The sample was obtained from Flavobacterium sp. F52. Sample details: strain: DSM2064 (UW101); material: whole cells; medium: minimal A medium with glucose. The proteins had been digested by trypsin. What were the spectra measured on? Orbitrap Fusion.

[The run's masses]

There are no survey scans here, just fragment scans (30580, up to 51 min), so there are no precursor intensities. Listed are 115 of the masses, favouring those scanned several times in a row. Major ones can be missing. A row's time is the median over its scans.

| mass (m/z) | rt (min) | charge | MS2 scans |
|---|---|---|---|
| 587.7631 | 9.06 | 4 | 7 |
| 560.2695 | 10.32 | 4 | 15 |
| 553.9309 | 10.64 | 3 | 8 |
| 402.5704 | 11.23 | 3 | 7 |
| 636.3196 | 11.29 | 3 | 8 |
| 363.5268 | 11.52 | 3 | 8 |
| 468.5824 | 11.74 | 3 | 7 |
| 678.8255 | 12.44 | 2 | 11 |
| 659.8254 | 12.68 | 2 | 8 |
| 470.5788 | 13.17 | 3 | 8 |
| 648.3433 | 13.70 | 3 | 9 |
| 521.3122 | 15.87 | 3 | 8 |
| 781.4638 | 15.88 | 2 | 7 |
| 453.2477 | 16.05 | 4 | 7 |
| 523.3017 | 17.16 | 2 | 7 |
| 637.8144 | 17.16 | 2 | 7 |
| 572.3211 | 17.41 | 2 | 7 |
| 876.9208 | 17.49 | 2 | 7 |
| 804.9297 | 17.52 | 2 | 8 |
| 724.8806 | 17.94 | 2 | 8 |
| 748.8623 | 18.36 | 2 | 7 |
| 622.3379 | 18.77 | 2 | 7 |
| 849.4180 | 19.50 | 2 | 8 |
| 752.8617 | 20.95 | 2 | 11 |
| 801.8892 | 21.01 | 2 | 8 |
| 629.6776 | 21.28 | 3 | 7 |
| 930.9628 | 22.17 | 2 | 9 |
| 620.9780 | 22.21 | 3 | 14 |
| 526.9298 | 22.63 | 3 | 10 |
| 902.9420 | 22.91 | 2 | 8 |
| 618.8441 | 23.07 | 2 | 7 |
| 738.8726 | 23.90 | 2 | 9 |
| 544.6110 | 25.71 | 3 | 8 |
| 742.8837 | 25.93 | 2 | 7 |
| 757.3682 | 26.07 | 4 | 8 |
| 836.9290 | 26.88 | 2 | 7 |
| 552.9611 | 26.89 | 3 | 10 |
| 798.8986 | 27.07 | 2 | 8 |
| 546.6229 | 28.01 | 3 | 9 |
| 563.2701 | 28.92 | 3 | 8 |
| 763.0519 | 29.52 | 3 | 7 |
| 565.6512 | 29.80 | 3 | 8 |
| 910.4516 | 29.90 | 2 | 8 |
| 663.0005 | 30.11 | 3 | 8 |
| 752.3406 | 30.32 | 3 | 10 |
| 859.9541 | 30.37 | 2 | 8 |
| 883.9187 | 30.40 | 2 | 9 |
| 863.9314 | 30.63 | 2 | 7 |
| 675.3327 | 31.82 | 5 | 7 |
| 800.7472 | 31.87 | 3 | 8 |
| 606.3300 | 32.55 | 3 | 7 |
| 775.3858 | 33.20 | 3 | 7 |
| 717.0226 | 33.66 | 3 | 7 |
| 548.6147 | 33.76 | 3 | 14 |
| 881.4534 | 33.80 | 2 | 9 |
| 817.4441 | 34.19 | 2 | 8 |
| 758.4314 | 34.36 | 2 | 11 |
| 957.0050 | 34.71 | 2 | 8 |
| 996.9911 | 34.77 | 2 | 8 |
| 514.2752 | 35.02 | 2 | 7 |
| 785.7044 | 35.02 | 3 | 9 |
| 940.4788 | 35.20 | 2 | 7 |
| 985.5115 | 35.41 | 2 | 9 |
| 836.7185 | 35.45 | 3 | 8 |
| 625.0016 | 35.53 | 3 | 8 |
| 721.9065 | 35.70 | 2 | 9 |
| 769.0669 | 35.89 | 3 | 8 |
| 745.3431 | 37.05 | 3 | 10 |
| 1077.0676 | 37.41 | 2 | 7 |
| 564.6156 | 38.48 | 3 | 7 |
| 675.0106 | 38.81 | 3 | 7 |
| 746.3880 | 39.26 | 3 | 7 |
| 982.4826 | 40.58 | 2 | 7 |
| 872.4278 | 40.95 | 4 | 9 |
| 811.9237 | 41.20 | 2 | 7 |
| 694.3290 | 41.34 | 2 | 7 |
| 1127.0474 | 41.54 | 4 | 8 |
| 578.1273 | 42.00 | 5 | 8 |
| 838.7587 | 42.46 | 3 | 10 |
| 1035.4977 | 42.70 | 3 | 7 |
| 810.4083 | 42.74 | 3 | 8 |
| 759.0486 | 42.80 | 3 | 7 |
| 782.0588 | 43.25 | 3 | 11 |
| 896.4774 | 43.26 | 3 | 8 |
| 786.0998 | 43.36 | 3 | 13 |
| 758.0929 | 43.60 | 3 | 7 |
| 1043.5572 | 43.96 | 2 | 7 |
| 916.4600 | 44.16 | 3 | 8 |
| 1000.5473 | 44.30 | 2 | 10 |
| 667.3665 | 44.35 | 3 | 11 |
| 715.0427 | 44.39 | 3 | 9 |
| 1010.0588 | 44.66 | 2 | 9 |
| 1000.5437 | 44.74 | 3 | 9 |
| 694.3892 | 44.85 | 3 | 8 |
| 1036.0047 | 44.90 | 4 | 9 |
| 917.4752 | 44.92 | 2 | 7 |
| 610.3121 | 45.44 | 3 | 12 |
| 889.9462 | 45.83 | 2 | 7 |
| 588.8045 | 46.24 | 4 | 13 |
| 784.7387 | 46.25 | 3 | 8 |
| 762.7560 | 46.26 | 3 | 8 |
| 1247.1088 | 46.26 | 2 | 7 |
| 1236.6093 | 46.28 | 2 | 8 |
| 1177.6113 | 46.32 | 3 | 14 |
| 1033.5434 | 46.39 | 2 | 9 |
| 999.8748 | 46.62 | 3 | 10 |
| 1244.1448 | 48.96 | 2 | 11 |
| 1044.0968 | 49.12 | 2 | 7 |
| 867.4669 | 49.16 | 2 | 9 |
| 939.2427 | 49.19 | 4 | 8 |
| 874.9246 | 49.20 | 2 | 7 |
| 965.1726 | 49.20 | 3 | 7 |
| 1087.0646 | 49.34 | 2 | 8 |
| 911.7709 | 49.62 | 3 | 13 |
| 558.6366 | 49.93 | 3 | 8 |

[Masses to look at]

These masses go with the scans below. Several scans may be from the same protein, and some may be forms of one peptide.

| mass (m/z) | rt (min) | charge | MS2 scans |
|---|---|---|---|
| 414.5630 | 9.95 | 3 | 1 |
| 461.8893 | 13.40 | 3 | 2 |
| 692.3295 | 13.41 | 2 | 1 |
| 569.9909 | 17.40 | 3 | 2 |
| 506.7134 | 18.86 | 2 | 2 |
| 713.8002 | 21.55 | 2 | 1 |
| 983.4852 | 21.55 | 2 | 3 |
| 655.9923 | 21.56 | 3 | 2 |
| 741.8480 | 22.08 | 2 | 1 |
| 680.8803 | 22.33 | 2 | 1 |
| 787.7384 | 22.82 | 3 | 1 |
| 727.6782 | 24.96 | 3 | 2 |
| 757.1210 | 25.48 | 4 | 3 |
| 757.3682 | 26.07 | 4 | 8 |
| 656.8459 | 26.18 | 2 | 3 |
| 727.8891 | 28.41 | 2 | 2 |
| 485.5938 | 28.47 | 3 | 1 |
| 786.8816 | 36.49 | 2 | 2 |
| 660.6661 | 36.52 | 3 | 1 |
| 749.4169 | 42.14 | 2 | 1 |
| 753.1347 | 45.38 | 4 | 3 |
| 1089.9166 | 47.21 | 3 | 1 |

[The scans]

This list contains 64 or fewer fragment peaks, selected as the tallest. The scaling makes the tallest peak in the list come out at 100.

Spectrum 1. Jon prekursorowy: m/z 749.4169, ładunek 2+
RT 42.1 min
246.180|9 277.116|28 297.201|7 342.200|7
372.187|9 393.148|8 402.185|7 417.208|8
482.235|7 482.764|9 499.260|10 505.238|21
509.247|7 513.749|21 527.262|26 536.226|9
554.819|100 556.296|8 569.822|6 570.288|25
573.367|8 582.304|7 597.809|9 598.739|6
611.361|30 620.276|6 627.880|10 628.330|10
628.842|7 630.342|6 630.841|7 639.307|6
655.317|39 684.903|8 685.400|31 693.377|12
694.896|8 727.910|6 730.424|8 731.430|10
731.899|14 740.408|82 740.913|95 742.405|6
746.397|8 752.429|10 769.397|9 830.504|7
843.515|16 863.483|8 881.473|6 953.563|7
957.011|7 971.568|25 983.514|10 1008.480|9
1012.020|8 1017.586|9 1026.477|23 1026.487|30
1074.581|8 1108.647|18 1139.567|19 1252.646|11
Peptide candidates:
  EFIHQLEELIVK, probability 99%
Assigned peaks: 246.180 y2; 277.116 b2; 372.187 b3-18; 499.260 a4; 505.238 b8-17^2; 509.247 b4-18; 513.749 b8^2; 527.262 b4; 554.819 y9^2; 570.288 b9^2; 611.361 y10^2; 655.317 b5; 684.903 y11^2; 730.424 y6; 740.408 parent-18^2; 740.913 parent-17^2; 843.515 y7; 953.563 y8-18; 971.568 y8; 1008.480 b8-18; 1026.487 b8; 1108.647 y9; 1139.567 b9; 1252.646 b10

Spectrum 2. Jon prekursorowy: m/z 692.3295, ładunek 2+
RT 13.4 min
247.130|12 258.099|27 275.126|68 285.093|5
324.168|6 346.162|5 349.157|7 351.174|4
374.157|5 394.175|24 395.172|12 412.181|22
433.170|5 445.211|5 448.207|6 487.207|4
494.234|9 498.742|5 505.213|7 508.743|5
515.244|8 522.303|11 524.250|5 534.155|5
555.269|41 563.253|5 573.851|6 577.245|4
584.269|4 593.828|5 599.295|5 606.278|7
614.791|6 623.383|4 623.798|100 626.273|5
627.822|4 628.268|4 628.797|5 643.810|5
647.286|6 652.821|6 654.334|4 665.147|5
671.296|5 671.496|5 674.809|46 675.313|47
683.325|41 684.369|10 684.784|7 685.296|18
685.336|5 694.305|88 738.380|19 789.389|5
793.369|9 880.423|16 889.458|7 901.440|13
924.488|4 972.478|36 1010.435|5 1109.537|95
Peptide candidates:
  HHHAYSEFVTR, probability 99%
Assigned peaks: 247.130 a2; 275.126 b2; 346.162 internal-HHA; 394.175 b3-18; 412.181 b3; 505.213 b8^2; 522.303 y4; 555.269 y9^2; 614.791 y10-18^2; 623.798 y10^2; 628.268 b5-18; 683.325 parent-18^2; 738.380 y6; 901.440 y7; 972.478 y8; 1109.537 y9

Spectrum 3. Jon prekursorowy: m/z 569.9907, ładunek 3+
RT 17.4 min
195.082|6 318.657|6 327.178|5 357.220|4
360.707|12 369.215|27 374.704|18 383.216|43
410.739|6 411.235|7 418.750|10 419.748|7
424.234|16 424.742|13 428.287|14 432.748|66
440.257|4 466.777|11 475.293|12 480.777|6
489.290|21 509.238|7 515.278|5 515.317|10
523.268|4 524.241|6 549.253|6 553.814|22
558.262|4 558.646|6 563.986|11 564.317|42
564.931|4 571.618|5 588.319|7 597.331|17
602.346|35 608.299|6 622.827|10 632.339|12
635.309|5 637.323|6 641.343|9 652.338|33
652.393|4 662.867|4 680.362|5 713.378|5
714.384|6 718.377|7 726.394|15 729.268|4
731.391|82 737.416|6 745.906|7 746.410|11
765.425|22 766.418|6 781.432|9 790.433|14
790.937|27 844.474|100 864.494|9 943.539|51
Peptide candidates:
  KKEEHIVLESSPLAK, probability 99%
Assigned peaks: 369.215 b3-17; 374.704 b6-17^2; 383.216 b6^2; 424.234 b7-17^2; 428.287 y4; 432.748 b7^2; 480.777 b8-17^2; 489.290 b8^2; 515.278 b4; 515.317 y5; 524.241 internal-KEEH; 553.814 b9^2; 563.986 parent-18^3; 564.317 parent-17^3; 588.319 b10-18^2; 597.331 b10^2; 602.346 y6; 632.339 b11-17^2; 635.309 b5-17; 652.338 b5; 680.362 b12-18^2; 713.378 y7-18; 726.394 y13^2; 731.391 y7; 745.906 b13^2; 746.410 b13^2 iso1; 765.425 b6; 781.432 b14^2; 790.433 y14^2; 790.937 y14^2 iso1; 844.474 y8; 864.494 b7; 943.539 y9

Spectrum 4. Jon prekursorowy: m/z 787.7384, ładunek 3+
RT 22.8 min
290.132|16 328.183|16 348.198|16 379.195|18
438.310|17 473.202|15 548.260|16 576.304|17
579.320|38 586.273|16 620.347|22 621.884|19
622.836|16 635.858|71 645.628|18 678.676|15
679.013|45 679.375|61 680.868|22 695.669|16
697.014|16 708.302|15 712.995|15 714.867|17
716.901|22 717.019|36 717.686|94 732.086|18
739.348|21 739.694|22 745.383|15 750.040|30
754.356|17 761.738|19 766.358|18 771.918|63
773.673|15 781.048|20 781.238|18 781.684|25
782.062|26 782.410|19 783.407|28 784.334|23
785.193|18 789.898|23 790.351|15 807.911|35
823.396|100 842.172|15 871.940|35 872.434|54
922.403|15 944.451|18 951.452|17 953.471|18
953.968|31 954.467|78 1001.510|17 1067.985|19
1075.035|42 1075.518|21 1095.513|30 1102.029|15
Peptide candidates:
  LVDKYEANSANPVRVENLSDK, probability 90%
Assigned peaks: 328.183 b3; 576.304 y5; 714.867 y13^2; 717.019 y19^3; 782.062 parent-17^3; 871.940 y16^2; 872.434 y16^2 iso1; 944.451 y17-18^2; 953.471 y17^2; 953.968 y17^2 iso1; 1075.035 y19^2

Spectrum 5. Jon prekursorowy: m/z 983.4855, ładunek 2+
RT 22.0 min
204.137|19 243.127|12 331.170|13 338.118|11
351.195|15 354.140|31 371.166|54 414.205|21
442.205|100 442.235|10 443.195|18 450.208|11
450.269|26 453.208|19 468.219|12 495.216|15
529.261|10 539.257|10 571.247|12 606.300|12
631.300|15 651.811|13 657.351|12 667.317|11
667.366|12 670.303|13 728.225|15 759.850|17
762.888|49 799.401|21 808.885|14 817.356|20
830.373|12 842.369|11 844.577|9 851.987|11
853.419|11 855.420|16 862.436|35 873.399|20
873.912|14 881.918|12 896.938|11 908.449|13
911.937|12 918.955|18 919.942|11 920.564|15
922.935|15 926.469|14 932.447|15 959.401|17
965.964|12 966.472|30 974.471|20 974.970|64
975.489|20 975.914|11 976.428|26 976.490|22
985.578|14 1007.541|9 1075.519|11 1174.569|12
Peptide candidates:
  NQQAPGAYESKQDVVFGK, probability 99%
Assigned peaks: 204.137 y2; 354.140 b3-17; 371.166 b3; 442.205 b4; 450.269 y4; 539.257 b5; 651.811 b12^2; 667.317 b7; 762.888 y14^2; 830.373 b8; 853.419 y16-18^2; 862.436 y16^2; 873.399 b16-17^2; 881.918 b16^2; 926.469 y17^2; 974.471 parent-18^2; 974.970 parent-17^2; 1007.541 y9; 1174.569 b11

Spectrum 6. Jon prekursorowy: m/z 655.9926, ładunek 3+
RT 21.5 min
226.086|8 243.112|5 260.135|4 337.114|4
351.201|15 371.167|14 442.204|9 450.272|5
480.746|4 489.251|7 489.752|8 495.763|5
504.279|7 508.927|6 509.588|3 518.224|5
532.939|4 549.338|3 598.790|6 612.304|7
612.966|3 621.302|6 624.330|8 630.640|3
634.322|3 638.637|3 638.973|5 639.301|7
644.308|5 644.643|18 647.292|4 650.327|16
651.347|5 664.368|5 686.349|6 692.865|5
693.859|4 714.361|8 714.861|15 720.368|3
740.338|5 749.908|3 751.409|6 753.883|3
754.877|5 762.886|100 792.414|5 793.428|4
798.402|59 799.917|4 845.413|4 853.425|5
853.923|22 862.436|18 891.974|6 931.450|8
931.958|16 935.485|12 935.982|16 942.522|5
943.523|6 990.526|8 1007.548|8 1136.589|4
The same neutral mass as scan 5, at another charge and at about the same time. The peaks in common include that scan's b3, b4, y4, y9, y14^2 and y16^2.
Peptide candidates:
  NQQAPGAYESKQDVVFGK, probability 99%
Assigned peaks: 226.086 b2-17; 243.112 b2; 351.201 y3; 371.167 b3; 442.204 b4; 450.272 y4; 495.763 y9-17^2; 504.279 y9^2; 518.224 internal-PGAYE; 549.338 y5; 650.327 y11^2; 664.368 y6; 714.361 y13^2; 753.883 y14-18^2; 762.886 y14^2; 792.414 y7; 798.402 y15^2; 853.425 y16-18^2; 853.923 y16-17^2; 862.436 y16^2; 990.526 y9-17; 1007.548 y9; 1136.589 y10

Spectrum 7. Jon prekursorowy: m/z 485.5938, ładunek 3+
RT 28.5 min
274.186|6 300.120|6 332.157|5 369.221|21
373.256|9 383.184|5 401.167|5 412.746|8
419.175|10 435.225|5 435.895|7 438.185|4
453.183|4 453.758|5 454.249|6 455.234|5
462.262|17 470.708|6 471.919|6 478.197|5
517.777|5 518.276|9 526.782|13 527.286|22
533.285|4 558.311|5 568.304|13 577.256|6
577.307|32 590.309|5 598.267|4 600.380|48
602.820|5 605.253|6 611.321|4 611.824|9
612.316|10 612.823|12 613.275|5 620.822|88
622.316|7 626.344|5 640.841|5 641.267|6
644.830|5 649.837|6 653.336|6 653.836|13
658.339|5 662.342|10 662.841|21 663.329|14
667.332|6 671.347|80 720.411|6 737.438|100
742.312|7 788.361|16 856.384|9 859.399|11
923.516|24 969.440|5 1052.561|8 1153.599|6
Peptide candidates:
  ITSTEWHNLVVR, probability 99%
Assigned peaks: 274.186 y2; 369.221 y6^2; 373.256 y3; 419.175 internal-TSTE; 438.185 internal-WHN; 453.183 internal-EWH; 462.262 y7^2; 517.777 y8-18^2; 518.276 y8-17^2; 526.782 y8^2; 568.304 y9-18^2; 577.307 y9^2; 600.380 y5; 611.824 y10-18^2; 612.316 y10-17^2; 620.822 y10^2; 662.342 y11-18^2; 662.841 y11-17^2; 671.347 y11^2; 720.411 y6-17; 737.438 y6; 923.516 y7; 969.440 b8; 1052.561 y8; 1153.599 y9

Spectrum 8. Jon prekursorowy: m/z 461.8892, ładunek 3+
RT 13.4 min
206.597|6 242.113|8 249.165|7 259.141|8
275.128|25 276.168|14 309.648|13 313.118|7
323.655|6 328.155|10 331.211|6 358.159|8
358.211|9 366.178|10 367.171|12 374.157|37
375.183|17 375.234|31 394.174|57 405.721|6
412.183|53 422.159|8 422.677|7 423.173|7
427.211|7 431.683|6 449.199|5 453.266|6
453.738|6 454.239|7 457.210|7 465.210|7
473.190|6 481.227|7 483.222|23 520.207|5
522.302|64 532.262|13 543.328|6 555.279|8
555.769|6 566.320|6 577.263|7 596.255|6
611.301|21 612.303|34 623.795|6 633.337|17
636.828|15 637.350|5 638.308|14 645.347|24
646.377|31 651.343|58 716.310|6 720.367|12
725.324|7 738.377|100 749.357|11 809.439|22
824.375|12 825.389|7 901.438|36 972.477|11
Same neutral mass as scan 2, in a different charge state and at about the same time. Shared peaks include scan 2's b2, b3, y4, y6, y7, y8, y9^2 and y10^2.
Peptide candidates:
  HHHAYSEFVTR, probability 99%
Assigned peaks: 206.597 b3^2; 242.113 b4^2; 259.141 y2-17; 275.128 b2; 276.168 y2; 358.159 b6-18^2; 358.211 y3-17; 375.234 y3; 394.174 b3-18; 412.183 b3; 422.677 b7-18^2; 431.683 b7^2; 465.210 b4-18; 483.222 b4; 522.302 y4; 555.279 y9^2; 623.795 y10^2; 633.337 y5-18; 651.343 y5; 720.367 y6-18; 738.377 y6; 901.438 y7; 972.477 y8

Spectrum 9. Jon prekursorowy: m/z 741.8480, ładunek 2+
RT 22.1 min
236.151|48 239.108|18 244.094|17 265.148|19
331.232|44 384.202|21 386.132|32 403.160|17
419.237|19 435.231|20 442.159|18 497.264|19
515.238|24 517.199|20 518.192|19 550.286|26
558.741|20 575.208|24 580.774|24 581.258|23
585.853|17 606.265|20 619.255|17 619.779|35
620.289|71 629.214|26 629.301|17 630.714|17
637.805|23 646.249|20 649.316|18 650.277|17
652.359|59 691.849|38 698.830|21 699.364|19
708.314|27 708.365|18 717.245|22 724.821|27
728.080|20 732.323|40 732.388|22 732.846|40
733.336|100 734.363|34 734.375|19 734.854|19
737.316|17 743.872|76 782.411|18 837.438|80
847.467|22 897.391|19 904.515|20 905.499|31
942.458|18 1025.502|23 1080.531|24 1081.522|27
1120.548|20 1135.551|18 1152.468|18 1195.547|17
Peptide candidates: unidentified

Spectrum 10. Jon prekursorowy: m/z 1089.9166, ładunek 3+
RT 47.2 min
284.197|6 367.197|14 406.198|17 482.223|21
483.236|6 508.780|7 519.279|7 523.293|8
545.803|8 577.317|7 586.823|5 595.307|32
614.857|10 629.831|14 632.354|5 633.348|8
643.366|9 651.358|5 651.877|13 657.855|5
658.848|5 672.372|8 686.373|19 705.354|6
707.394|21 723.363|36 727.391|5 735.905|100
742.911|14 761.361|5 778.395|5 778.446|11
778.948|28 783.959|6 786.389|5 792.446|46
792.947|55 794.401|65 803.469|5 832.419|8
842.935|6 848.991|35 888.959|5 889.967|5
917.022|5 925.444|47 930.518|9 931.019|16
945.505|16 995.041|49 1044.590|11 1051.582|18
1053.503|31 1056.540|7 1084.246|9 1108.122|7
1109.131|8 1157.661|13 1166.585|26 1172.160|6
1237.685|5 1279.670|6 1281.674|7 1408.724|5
Peptide candidates:
  VLPIAVHGDAAIAGQGILYEIIQMAQLDGYK, probability 99%
Assigned peaks: 284.197 internal-IAV; 367.197 y3; 406.198 internal-LYE; 482.223 y4; 519.279 internal-ILYE; 595.307 y5; 614.857 b13^2; 643.366 b14^2; 705.354 y6-18; 707.394 b15^2; 723.363 y6; 727.391 b16-17^2; 735.905 b16^2; 786.389 y13^2; 792.446 b17^2; 792.947 b17^2 iso1; 794.401 y7; 842.935 y14^2; 848.991 b18^2; 925.444 y8; 930.518 b19^2; 931.019 b19^2 iso1; 995.041 b20^2; 1044.590 b11; 1051.582 b21^2; 1053.503 y9; 1084.246 parent-17^3; 1108.122 b22^2; 1157.661 b12; 1166.585 y10; 1172.160 b23^2; 1237.685 b24^2; 1279.670 y11; 1408.724 y12

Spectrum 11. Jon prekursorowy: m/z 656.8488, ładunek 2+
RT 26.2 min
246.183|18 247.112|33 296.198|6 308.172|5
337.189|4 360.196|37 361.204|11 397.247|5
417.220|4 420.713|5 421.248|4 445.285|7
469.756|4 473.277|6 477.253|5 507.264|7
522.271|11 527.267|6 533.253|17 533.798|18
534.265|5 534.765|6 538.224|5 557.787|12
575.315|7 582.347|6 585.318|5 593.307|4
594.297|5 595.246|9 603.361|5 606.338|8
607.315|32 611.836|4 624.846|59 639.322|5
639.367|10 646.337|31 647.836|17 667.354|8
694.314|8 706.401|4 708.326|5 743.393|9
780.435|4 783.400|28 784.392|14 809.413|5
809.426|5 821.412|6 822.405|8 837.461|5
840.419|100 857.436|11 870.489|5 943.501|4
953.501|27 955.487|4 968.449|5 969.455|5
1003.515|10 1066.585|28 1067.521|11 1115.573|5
Peptide candidates:
  VM[+15.9949]LIGHLGDDVK, probability 99%
Assigned peaks: 246.183 y2; 247.112 b2; 296.198 b3-64; 308.172 internal-IGH; 360.196 b3; 361.204 y3; 420.713 y8^2; 445.285 a4; 473.277 b4; 477.253 y9^2; 533.253 y5; 533.798 y10^2; 534.265 b10^2; 534.765 b10^2 iso1; 575.315 y11-64^2; 603.361 b6-64; 607.315 y11^2; 624.846 parent-64^2; 646.337 y6; 647.836 parent-18^2; 667.354 b6; 780.435 b7; 783.400 y7; 822.405 y8-18; 837.461 b8; 840.419 y8; 953.501 y9; 1003.515 b10-64; 1066.585 y10; 1067.521 b10

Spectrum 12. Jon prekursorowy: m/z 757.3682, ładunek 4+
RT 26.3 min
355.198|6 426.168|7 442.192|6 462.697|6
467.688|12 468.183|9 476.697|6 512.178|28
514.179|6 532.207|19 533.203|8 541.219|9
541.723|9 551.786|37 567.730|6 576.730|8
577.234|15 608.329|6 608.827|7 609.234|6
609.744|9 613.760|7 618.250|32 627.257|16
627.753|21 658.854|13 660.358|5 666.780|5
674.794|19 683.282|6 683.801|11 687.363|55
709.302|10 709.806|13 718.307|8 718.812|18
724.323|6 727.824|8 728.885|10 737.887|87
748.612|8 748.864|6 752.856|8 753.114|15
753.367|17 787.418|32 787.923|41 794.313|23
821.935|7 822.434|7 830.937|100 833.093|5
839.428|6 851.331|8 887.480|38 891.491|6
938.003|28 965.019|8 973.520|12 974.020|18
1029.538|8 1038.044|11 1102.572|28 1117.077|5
Peptide candidates: none found

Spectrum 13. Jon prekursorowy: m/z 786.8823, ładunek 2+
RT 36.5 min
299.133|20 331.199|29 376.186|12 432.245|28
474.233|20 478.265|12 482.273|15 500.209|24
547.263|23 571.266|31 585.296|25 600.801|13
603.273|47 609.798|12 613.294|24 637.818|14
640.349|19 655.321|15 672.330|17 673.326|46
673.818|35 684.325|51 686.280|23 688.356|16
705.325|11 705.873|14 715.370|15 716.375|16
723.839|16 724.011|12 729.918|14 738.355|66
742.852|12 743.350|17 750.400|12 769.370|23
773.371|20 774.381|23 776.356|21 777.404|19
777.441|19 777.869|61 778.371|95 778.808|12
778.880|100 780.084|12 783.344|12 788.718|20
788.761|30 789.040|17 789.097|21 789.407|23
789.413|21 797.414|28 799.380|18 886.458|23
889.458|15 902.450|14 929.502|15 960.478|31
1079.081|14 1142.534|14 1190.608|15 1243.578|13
Peptide candidates:
  PNSSNIYLHDTPSK, probability 99%
Assigned peaks: 299.133 b3; 331.199 y3; 432.245 y4; 500.209 b5; 547.263 y5; 571.266 b10^2; 585.296 y10-18^2; 613.294 b6; 637.818 y11^2; 672.330 y12-18^2; 684.325 y6; 705.325 b13-17^2; 738.355 y13^2; 776.356 b7; 777.869 parent-18^2; 778.371 parent-17^2; 778.880 parent-17^2 iso1; 797.414 y7; 960.478 y8

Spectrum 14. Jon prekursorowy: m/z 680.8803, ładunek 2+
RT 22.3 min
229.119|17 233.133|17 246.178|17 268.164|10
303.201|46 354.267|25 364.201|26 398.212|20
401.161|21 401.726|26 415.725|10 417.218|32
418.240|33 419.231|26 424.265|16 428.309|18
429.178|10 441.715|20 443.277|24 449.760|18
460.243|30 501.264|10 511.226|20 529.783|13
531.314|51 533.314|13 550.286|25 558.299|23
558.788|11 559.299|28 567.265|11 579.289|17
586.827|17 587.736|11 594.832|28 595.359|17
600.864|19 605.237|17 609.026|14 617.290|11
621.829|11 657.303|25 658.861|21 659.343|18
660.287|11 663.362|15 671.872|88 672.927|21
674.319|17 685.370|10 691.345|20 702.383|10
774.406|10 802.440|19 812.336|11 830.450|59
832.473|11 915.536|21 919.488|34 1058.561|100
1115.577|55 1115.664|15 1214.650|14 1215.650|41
Peptide candidates:
  ATLRPYQIDGVK, probability 99%
Assigned peaks: 246.178 y2; 268.164 b3-18; 303.201 y3; 415.725 b7^2; 424.265 b4-18; 460.243 y8^2; 529.783 b9^2; 531.314 y5; 558.299 b10^2; 594.832 y10^2; 617.290 internal-PYQID; 671.872 parent-18^2; 685.370 b6-17; 702.383 b6; 830.450 b7; 919.488 y8; 1058.561 b9; 1115.577 b10; 1214.650 b11

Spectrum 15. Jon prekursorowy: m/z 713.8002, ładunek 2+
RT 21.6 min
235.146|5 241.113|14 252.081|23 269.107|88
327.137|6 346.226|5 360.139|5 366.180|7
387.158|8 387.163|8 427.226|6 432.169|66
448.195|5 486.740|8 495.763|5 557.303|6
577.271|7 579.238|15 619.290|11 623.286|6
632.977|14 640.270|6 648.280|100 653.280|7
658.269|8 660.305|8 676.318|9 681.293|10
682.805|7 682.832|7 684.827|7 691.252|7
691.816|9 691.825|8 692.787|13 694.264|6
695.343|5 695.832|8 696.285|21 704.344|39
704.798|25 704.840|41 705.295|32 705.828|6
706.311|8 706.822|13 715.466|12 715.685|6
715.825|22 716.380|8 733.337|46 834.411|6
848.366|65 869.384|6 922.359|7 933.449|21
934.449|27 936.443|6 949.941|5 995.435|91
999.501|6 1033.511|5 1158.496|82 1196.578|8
Peptide candidates:
  MHYFDGGNC[+57.0215]IGR, probability 99%
Assigned peaks: 241.113 a2; 269.107 b2; 432.169 b3; 448.195 internal-HYF; 579.238 b4; 648.280 y11^2; 676.318 y6; 694.264 b5; 704.798 parent-18^2; 705.295 parent-17^2; 733.337 y7; 848.366 y8; 995.435 y9; 1158.496 y10

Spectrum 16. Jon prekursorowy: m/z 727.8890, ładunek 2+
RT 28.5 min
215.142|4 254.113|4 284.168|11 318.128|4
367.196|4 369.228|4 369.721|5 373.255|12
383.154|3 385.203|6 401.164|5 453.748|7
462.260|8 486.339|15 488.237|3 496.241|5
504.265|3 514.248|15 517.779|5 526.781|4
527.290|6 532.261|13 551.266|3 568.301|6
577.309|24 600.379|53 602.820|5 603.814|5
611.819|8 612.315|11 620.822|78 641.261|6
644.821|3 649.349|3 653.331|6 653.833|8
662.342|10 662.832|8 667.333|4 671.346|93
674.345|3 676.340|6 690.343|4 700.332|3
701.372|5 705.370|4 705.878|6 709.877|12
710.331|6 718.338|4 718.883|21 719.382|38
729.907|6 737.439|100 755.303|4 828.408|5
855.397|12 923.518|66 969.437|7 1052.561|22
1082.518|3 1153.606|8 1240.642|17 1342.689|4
Same neutral mass as scan 7, in a different charge state and at about the same time. Shared peaks include that scan's y7, y7^2, y8, y8^2, y9, y9^2, y10^2 and y11^2.
Peptide candidates:
  ITSTEWHNLVVR, probability 99%
Assigned peaks: 215.142 b2; 318.128 internal-STE; 369.228 y6^2; 373.255 y3; 385.203 b4-18; 453.748 y7-17^2; 462.260 y7^2; 486.339 y4; 504.265 a5; 514.248 b5-18; 517.779 y8-18^2; 526.781 y8^2; 532.261 b5; 568.301 y9-18^2; 577.309 y9^2; 600.379 y5; 611.819 y10-18^2; 612.315 y10-17^2; 620.822 y10^2; 662.342 y11-18^2; 662.832 y11-17^2; 671.346 y11^2; 690.343 a6; 700.332 b6-18; 718.338 b6; 718.883 parent-18^2; 719.382 parent-17^2; 737.439 y6; 855.397 b7; 923.518 y7; 969.437 b8; 1052.561 y8; 1082.518 b9; 1153.606 y9; 1240.642 y10

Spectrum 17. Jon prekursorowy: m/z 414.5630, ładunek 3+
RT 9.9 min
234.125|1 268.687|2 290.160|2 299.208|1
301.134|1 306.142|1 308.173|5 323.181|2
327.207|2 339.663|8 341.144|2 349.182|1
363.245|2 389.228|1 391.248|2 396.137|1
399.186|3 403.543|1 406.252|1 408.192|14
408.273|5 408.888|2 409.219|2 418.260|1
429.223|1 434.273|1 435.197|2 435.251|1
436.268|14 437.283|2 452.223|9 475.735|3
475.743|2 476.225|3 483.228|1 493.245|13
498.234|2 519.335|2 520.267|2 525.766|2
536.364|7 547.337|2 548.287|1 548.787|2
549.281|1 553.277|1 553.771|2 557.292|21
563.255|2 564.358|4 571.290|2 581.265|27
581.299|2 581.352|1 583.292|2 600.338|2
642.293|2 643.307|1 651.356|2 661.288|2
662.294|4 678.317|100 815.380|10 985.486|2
Peptide candidates:
  KKGIHPENYR, probability 99%
Assigned peaks: 299.208 internal-KGI; 308.173 internal-GIH; 339.663 y5^2; 341.144 internal-PEN; 399.186 y6-18^2; 408.192 y6^2; 408.888 parent-17^3; 409.219 parent-17^3 iso1; 435.197 y3-17; 436.268 internal-KGIH; 452.223 y3; 493.245 y8^2; 525.766 b9-17^2; 536.364 a5; 547.337 b5-17; 548.287 y9-18^2; 557.292 y9^2; 563.255 y4-18; 564.358 b5; 581.265 y4; 661.288 y5-17; 678.317 y5; 815.380 y6; 985.486 y8

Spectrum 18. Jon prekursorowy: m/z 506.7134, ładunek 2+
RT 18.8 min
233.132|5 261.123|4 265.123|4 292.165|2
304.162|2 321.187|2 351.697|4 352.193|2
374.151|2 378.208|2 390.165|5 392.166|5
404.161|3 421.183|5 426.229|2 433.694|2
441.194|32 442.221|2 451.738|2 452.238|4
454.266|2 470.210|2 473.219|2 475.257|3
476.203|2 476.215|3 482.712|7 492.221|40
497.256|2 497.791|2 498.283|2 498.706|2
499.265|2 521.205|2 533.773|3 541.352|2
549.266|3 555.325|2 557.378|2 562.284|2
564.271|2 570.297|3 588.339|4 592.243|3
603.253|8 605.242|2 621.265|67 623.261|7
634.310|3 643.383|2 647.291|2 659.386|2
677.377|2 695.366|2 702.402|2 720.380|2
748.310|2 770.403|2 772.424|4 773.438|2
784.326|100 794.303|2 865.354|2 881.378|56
Peptide candidates:
  MPYEAMDR, probability 99%
Assigned peaks: 261.123 internal-PY; 374.151 b3-18; 390.165 internal-PYE; 392.166 b3; 404.161 y3-17; 421.183 y3; 441.194 y7^2; 492.221 y4; 521.205 b4; 592.243 b5; 603.253 y5-18; 621.265 y5; 784.326 y6; 881.378 y7

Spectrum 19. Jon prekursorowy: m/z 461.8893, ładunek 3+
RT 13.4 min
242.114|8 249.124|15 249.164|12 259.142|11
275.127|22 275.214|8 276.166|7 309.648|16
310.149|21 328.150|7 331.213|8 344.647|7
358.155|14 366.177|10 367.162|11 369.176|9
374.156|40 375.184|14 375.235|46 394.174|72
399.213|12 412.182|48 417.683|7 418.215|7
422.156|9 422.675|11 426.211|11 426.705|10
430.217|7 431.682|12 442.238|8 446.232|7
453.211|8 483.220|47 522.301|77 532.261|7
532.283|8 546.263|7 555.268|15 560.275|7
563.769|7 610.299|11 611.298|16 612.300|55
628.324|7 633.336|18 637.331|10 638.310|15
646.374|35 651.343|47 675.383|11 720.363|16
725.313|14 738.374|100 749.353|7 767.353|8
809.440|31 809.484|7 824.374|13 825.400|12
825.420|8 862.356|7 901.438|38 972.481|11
The same precursor as scan 8 and at about the same time. Recurring here: that scan's y2, y3, y4, y5, y6, y7, y8 and y9^2.
Peptide candidates:
  HHHAYSEFVTR, probability 99%
Assigned peaks: 242.114 b4^2; 259.142 y2-17; 275.127 b2; 276.166 y2; 358.155 b6-18^2; 367.162 b6^2; 375.235 y3; 394.174 b3-18; 412.182 b3; 422.675 b7-18^2; 431.682 b7^2; 483.220 b4; 522.301 y4; 546.263 y9-18^2; 555.268 y9^2; 633.336 y5-18; 651.343 y5; 720.363 y6-18; 738.374 y6; 862.356 b7; 901.438 y7; 972.481 y8

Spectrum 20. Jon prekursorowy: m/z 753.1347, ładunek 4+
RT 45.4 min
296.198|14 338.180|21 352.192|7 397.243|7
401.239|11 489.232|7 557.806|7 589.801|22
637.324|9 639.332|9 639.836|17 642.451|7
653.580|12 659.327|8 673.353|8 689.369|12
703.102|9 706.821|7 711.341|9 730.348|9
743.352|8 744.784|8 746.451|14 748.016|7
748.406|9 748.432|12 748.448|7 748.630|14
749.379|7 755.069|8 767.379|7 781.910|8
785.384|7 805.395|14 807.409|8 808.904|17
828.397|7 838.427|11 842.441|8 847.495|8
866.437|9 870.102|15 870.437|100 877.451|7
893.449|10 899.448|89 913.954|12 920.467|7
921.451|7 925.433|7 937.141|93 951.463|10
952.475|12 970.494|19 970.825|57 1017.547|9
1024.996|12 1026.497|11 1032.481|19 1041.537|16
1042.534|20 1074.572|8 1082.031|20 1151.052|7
Peptide candidates: unidentified

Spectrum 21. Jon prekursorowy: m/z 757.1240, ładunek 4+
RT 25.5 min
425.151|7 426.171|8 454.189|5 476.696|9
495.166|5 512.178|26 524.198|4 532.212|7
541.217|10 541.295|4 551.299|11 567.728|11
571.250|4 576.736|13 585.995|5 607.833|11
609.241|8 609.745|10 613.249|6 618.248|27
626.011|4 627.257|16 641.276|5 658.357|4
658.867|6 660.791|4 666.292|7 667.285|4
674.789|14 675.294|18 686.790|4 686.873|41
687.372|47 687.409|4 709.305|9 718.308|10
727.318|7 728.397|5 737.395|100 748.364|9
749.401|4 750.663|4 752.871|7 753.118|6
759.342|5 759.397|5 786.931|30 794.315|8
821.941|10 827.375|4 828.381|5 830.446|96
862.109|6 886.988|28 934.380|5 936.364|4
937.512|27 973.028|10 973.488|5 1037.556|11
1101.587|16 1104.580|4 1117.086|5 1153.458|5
Peptide candidates:
  YNM[+15.9949]SPGQGTEATISVTGTLPNGDKVTDKK, probability 99%
Assigned peaks: 425.151 b3; 512.178 b4; 551.299 y10^2; 607.833 y11^2; 609.241 b5; 658.357 y12^2; 686.873 y13^2; 687.372 y13^2 iso1; 728.397 y14-18^2; 737.395 y14^2; 752.871 parent-17^4; 753.118 parent-17^4 iso1; 786.931 y15^2; 794.315 b7; 821.941 y16-17^2; 830.446 y16^2; 886.988 y17^2; 934.380 b9-18; 937.512 y18^2; 973.028 y19^2; 1037.556 y20^2; 1101.587 y10

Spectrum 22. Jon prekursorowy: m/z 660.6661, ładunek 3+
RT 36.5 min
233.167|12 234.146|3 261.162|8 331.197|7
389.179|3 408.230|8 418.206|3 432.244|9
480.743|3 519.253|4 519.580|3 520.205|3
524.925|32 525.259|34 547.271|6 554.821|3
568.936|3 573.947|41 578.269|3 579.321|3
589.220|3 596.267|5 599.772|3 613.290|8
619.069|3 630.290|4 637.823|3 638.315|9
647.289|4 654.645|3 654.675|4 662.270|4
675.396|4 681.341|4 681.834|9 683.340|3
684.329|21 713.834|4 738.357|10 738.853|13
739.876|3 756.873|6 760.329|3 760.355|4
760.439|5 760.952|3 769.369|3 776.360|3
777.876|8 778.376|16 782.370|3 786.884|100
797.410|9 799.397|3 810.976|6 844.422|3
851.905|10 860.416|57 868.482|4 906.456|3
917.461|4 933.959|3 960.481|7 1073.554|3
Against scan 13, the neutral mass is about 407.23 Da heavier. The peaks in common include scan 13's y3, y4, y5, y6, y7, y8, y11^2 and y13^2.
Peptide candidates:
  FLFPNSSNIYLHDTPSK, probability 99%
Assigned peaks: 233.167 a2; 234.146 y2; 261.162 b2; 331.197 y3; 408.230 b3; 432.244 y4; 480.743 y8^2; 524.925 y14^3; 525.259 y14^3 iso1; 547.271 y5; 573.947 y15^3; 613.290 internal-PNSSNI; 637.823 y11^2; 654.675 parent-18^3; 681.341 y12^2; 684.329 y6; 738.357 y13^2; 738.853 y13^2 iso1; 776.360 b7-17; 777.876 y14-18^2; 778.376 y14-17^2; 786.884 y14^2; 797.410 y7; 851.905 y15-17^2; 860.416 y15^2; 917.461 b16^2; 960.481 y8; 1073.554 y9

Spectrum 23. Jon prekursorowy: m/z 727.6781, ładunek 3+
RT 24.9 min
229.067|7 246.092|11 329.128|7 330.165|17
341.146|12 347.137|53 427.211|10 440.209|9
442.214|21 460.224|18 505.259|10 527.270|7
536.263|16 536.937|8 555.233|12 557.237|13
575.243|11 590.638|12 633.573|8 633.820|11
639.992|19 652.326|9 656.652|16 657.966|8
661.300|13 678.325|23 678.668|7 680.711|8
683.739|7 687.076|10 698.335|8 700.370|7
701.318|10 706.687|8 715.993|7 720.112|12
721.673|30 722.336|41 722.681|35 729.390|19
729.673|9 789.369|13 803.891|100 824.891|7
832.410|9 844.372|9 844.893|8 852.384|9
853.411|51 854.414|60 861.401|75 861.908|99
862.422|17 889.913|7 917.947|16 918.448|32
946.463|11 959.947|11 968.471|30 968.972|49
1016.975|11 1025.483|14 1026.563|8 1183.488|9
Peptide candidates:
  MNTIDPNEVNSLPHNEAGTK, probability 99%
Assigned peaks: 229.067 b2-17; 246.092 b2; 329.128 b3-18; 330.165 internal-TID; 341.146 internal-PNE; 347.137 b3; 427.211 y8^2; 440.209 internal-IDPN; 442.214 b4-18; 460.224 b4; 505.259 y5; 527.270 y10^2; 557.237 b5-18; 575.243 b5; 633.820 y12^2; 698.335 y13^2; 721.673 parent-18^3; 803.891 y15^2; 853.411 y8; 861.401 y16^2; 861.908 y16^2 iso1; 917.947 y17^2; 918.448 y17^2 iso1; 959.947 y18-17^2; 968.471 y18^2; 968.972 y18^2 iso1; 1016.975 y19-17^2; 1025.483 y19^2

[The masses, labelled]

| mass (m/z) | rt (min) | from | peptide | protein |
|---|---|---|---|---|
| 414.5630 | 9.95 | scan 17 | KKGIHPENYR | rpmE2 |
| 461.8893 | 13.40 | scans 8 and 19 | HHHAYSEFVTR | desA1 |
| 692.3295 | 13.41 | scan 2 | HHHAYSEFVTR | desA1 |
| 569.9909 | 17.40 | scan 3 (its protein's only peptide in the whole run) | KKEEHIVLESSPLAK | Probable membrane transporter protein (A0AAC9D433) (rests on one peptide) |
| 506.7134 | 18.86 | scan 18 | MPYEAMDR | - |
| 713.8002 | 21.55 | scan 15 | MHYFDGGNC[+57.0215]IGR | Single-stranded DNA-binding protein (A0AAC9GHF3) |
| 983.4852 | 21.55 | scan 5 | NQQAPGAYESKQDVVFGK | - |
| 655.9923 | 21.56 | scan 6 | NQQAPGAYESKQDVVFGK | - |
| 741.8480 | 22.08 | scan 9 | unknown | - |
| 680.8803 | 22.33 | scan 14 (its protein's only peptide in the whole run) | ATLRPYQIDGVK | Non-specific serine/threonine protein kinase (A0A444W1N4) (rests on one peptide) |
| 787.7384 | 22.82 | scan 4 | LVDKYEANSANPVRVENLSDK | - |
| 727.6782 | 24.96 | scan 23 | MNTIDPNEVNSLPHNEAGTK | - |
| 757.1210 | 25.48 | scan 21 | YNM[+15.9949]SPGQGTEATISVTGTLPNGDKVTDKK | - |
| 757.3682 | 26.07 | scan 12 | unknown | - |
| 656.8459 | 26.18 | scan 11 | VM[+15.9949]LIGHLGDDVK | Single-stranded DNA-binding protein (A0AAC9GHF3) |
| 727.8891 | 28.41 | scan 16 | ITSTEWHNLVVR | Single-stranded DNA-binding protein (A0AAC9GHF3) |
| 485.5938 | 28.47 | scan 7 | ITSTEWHNLVVR | Single-stranded DNA-binding protein (A0AAC9GHF3) |
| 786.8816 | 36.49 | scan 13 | PNSSNIYLHDTPSK | Murein L,D-transpeptidase (A0AAC9D3B3) |
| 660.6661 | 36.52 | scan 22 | FLFPNSSNIYLHDTPSK | Murein L,D-transpeptidase (A0AAC9D3B3) |
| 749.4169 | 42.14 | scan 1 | EFIHQLEELIVK | - |
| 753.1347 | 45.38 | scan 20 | unknown | - |
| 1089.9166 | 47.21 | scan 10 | VLPIAVHGDAAIAGQGILYEIIQMAQLDGYK | - |

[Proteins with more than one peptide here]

- Scans 7, 11, 15 and 16: 3 peptides of Single-stranded DNA-binding protein (ssb_1, A0AAC9GHF3, Flavobacterium anhuiense). These scans cover residues 16-39 and 57-68 of its 154 residues.
- Scans 13 and 22: 2 peptides of Murein L,D-transpeptidase (BB050_02600, A0AAC9D3B3, Flavobacterium anhuiense). These scans cover residues 415-431 of its 525 residues.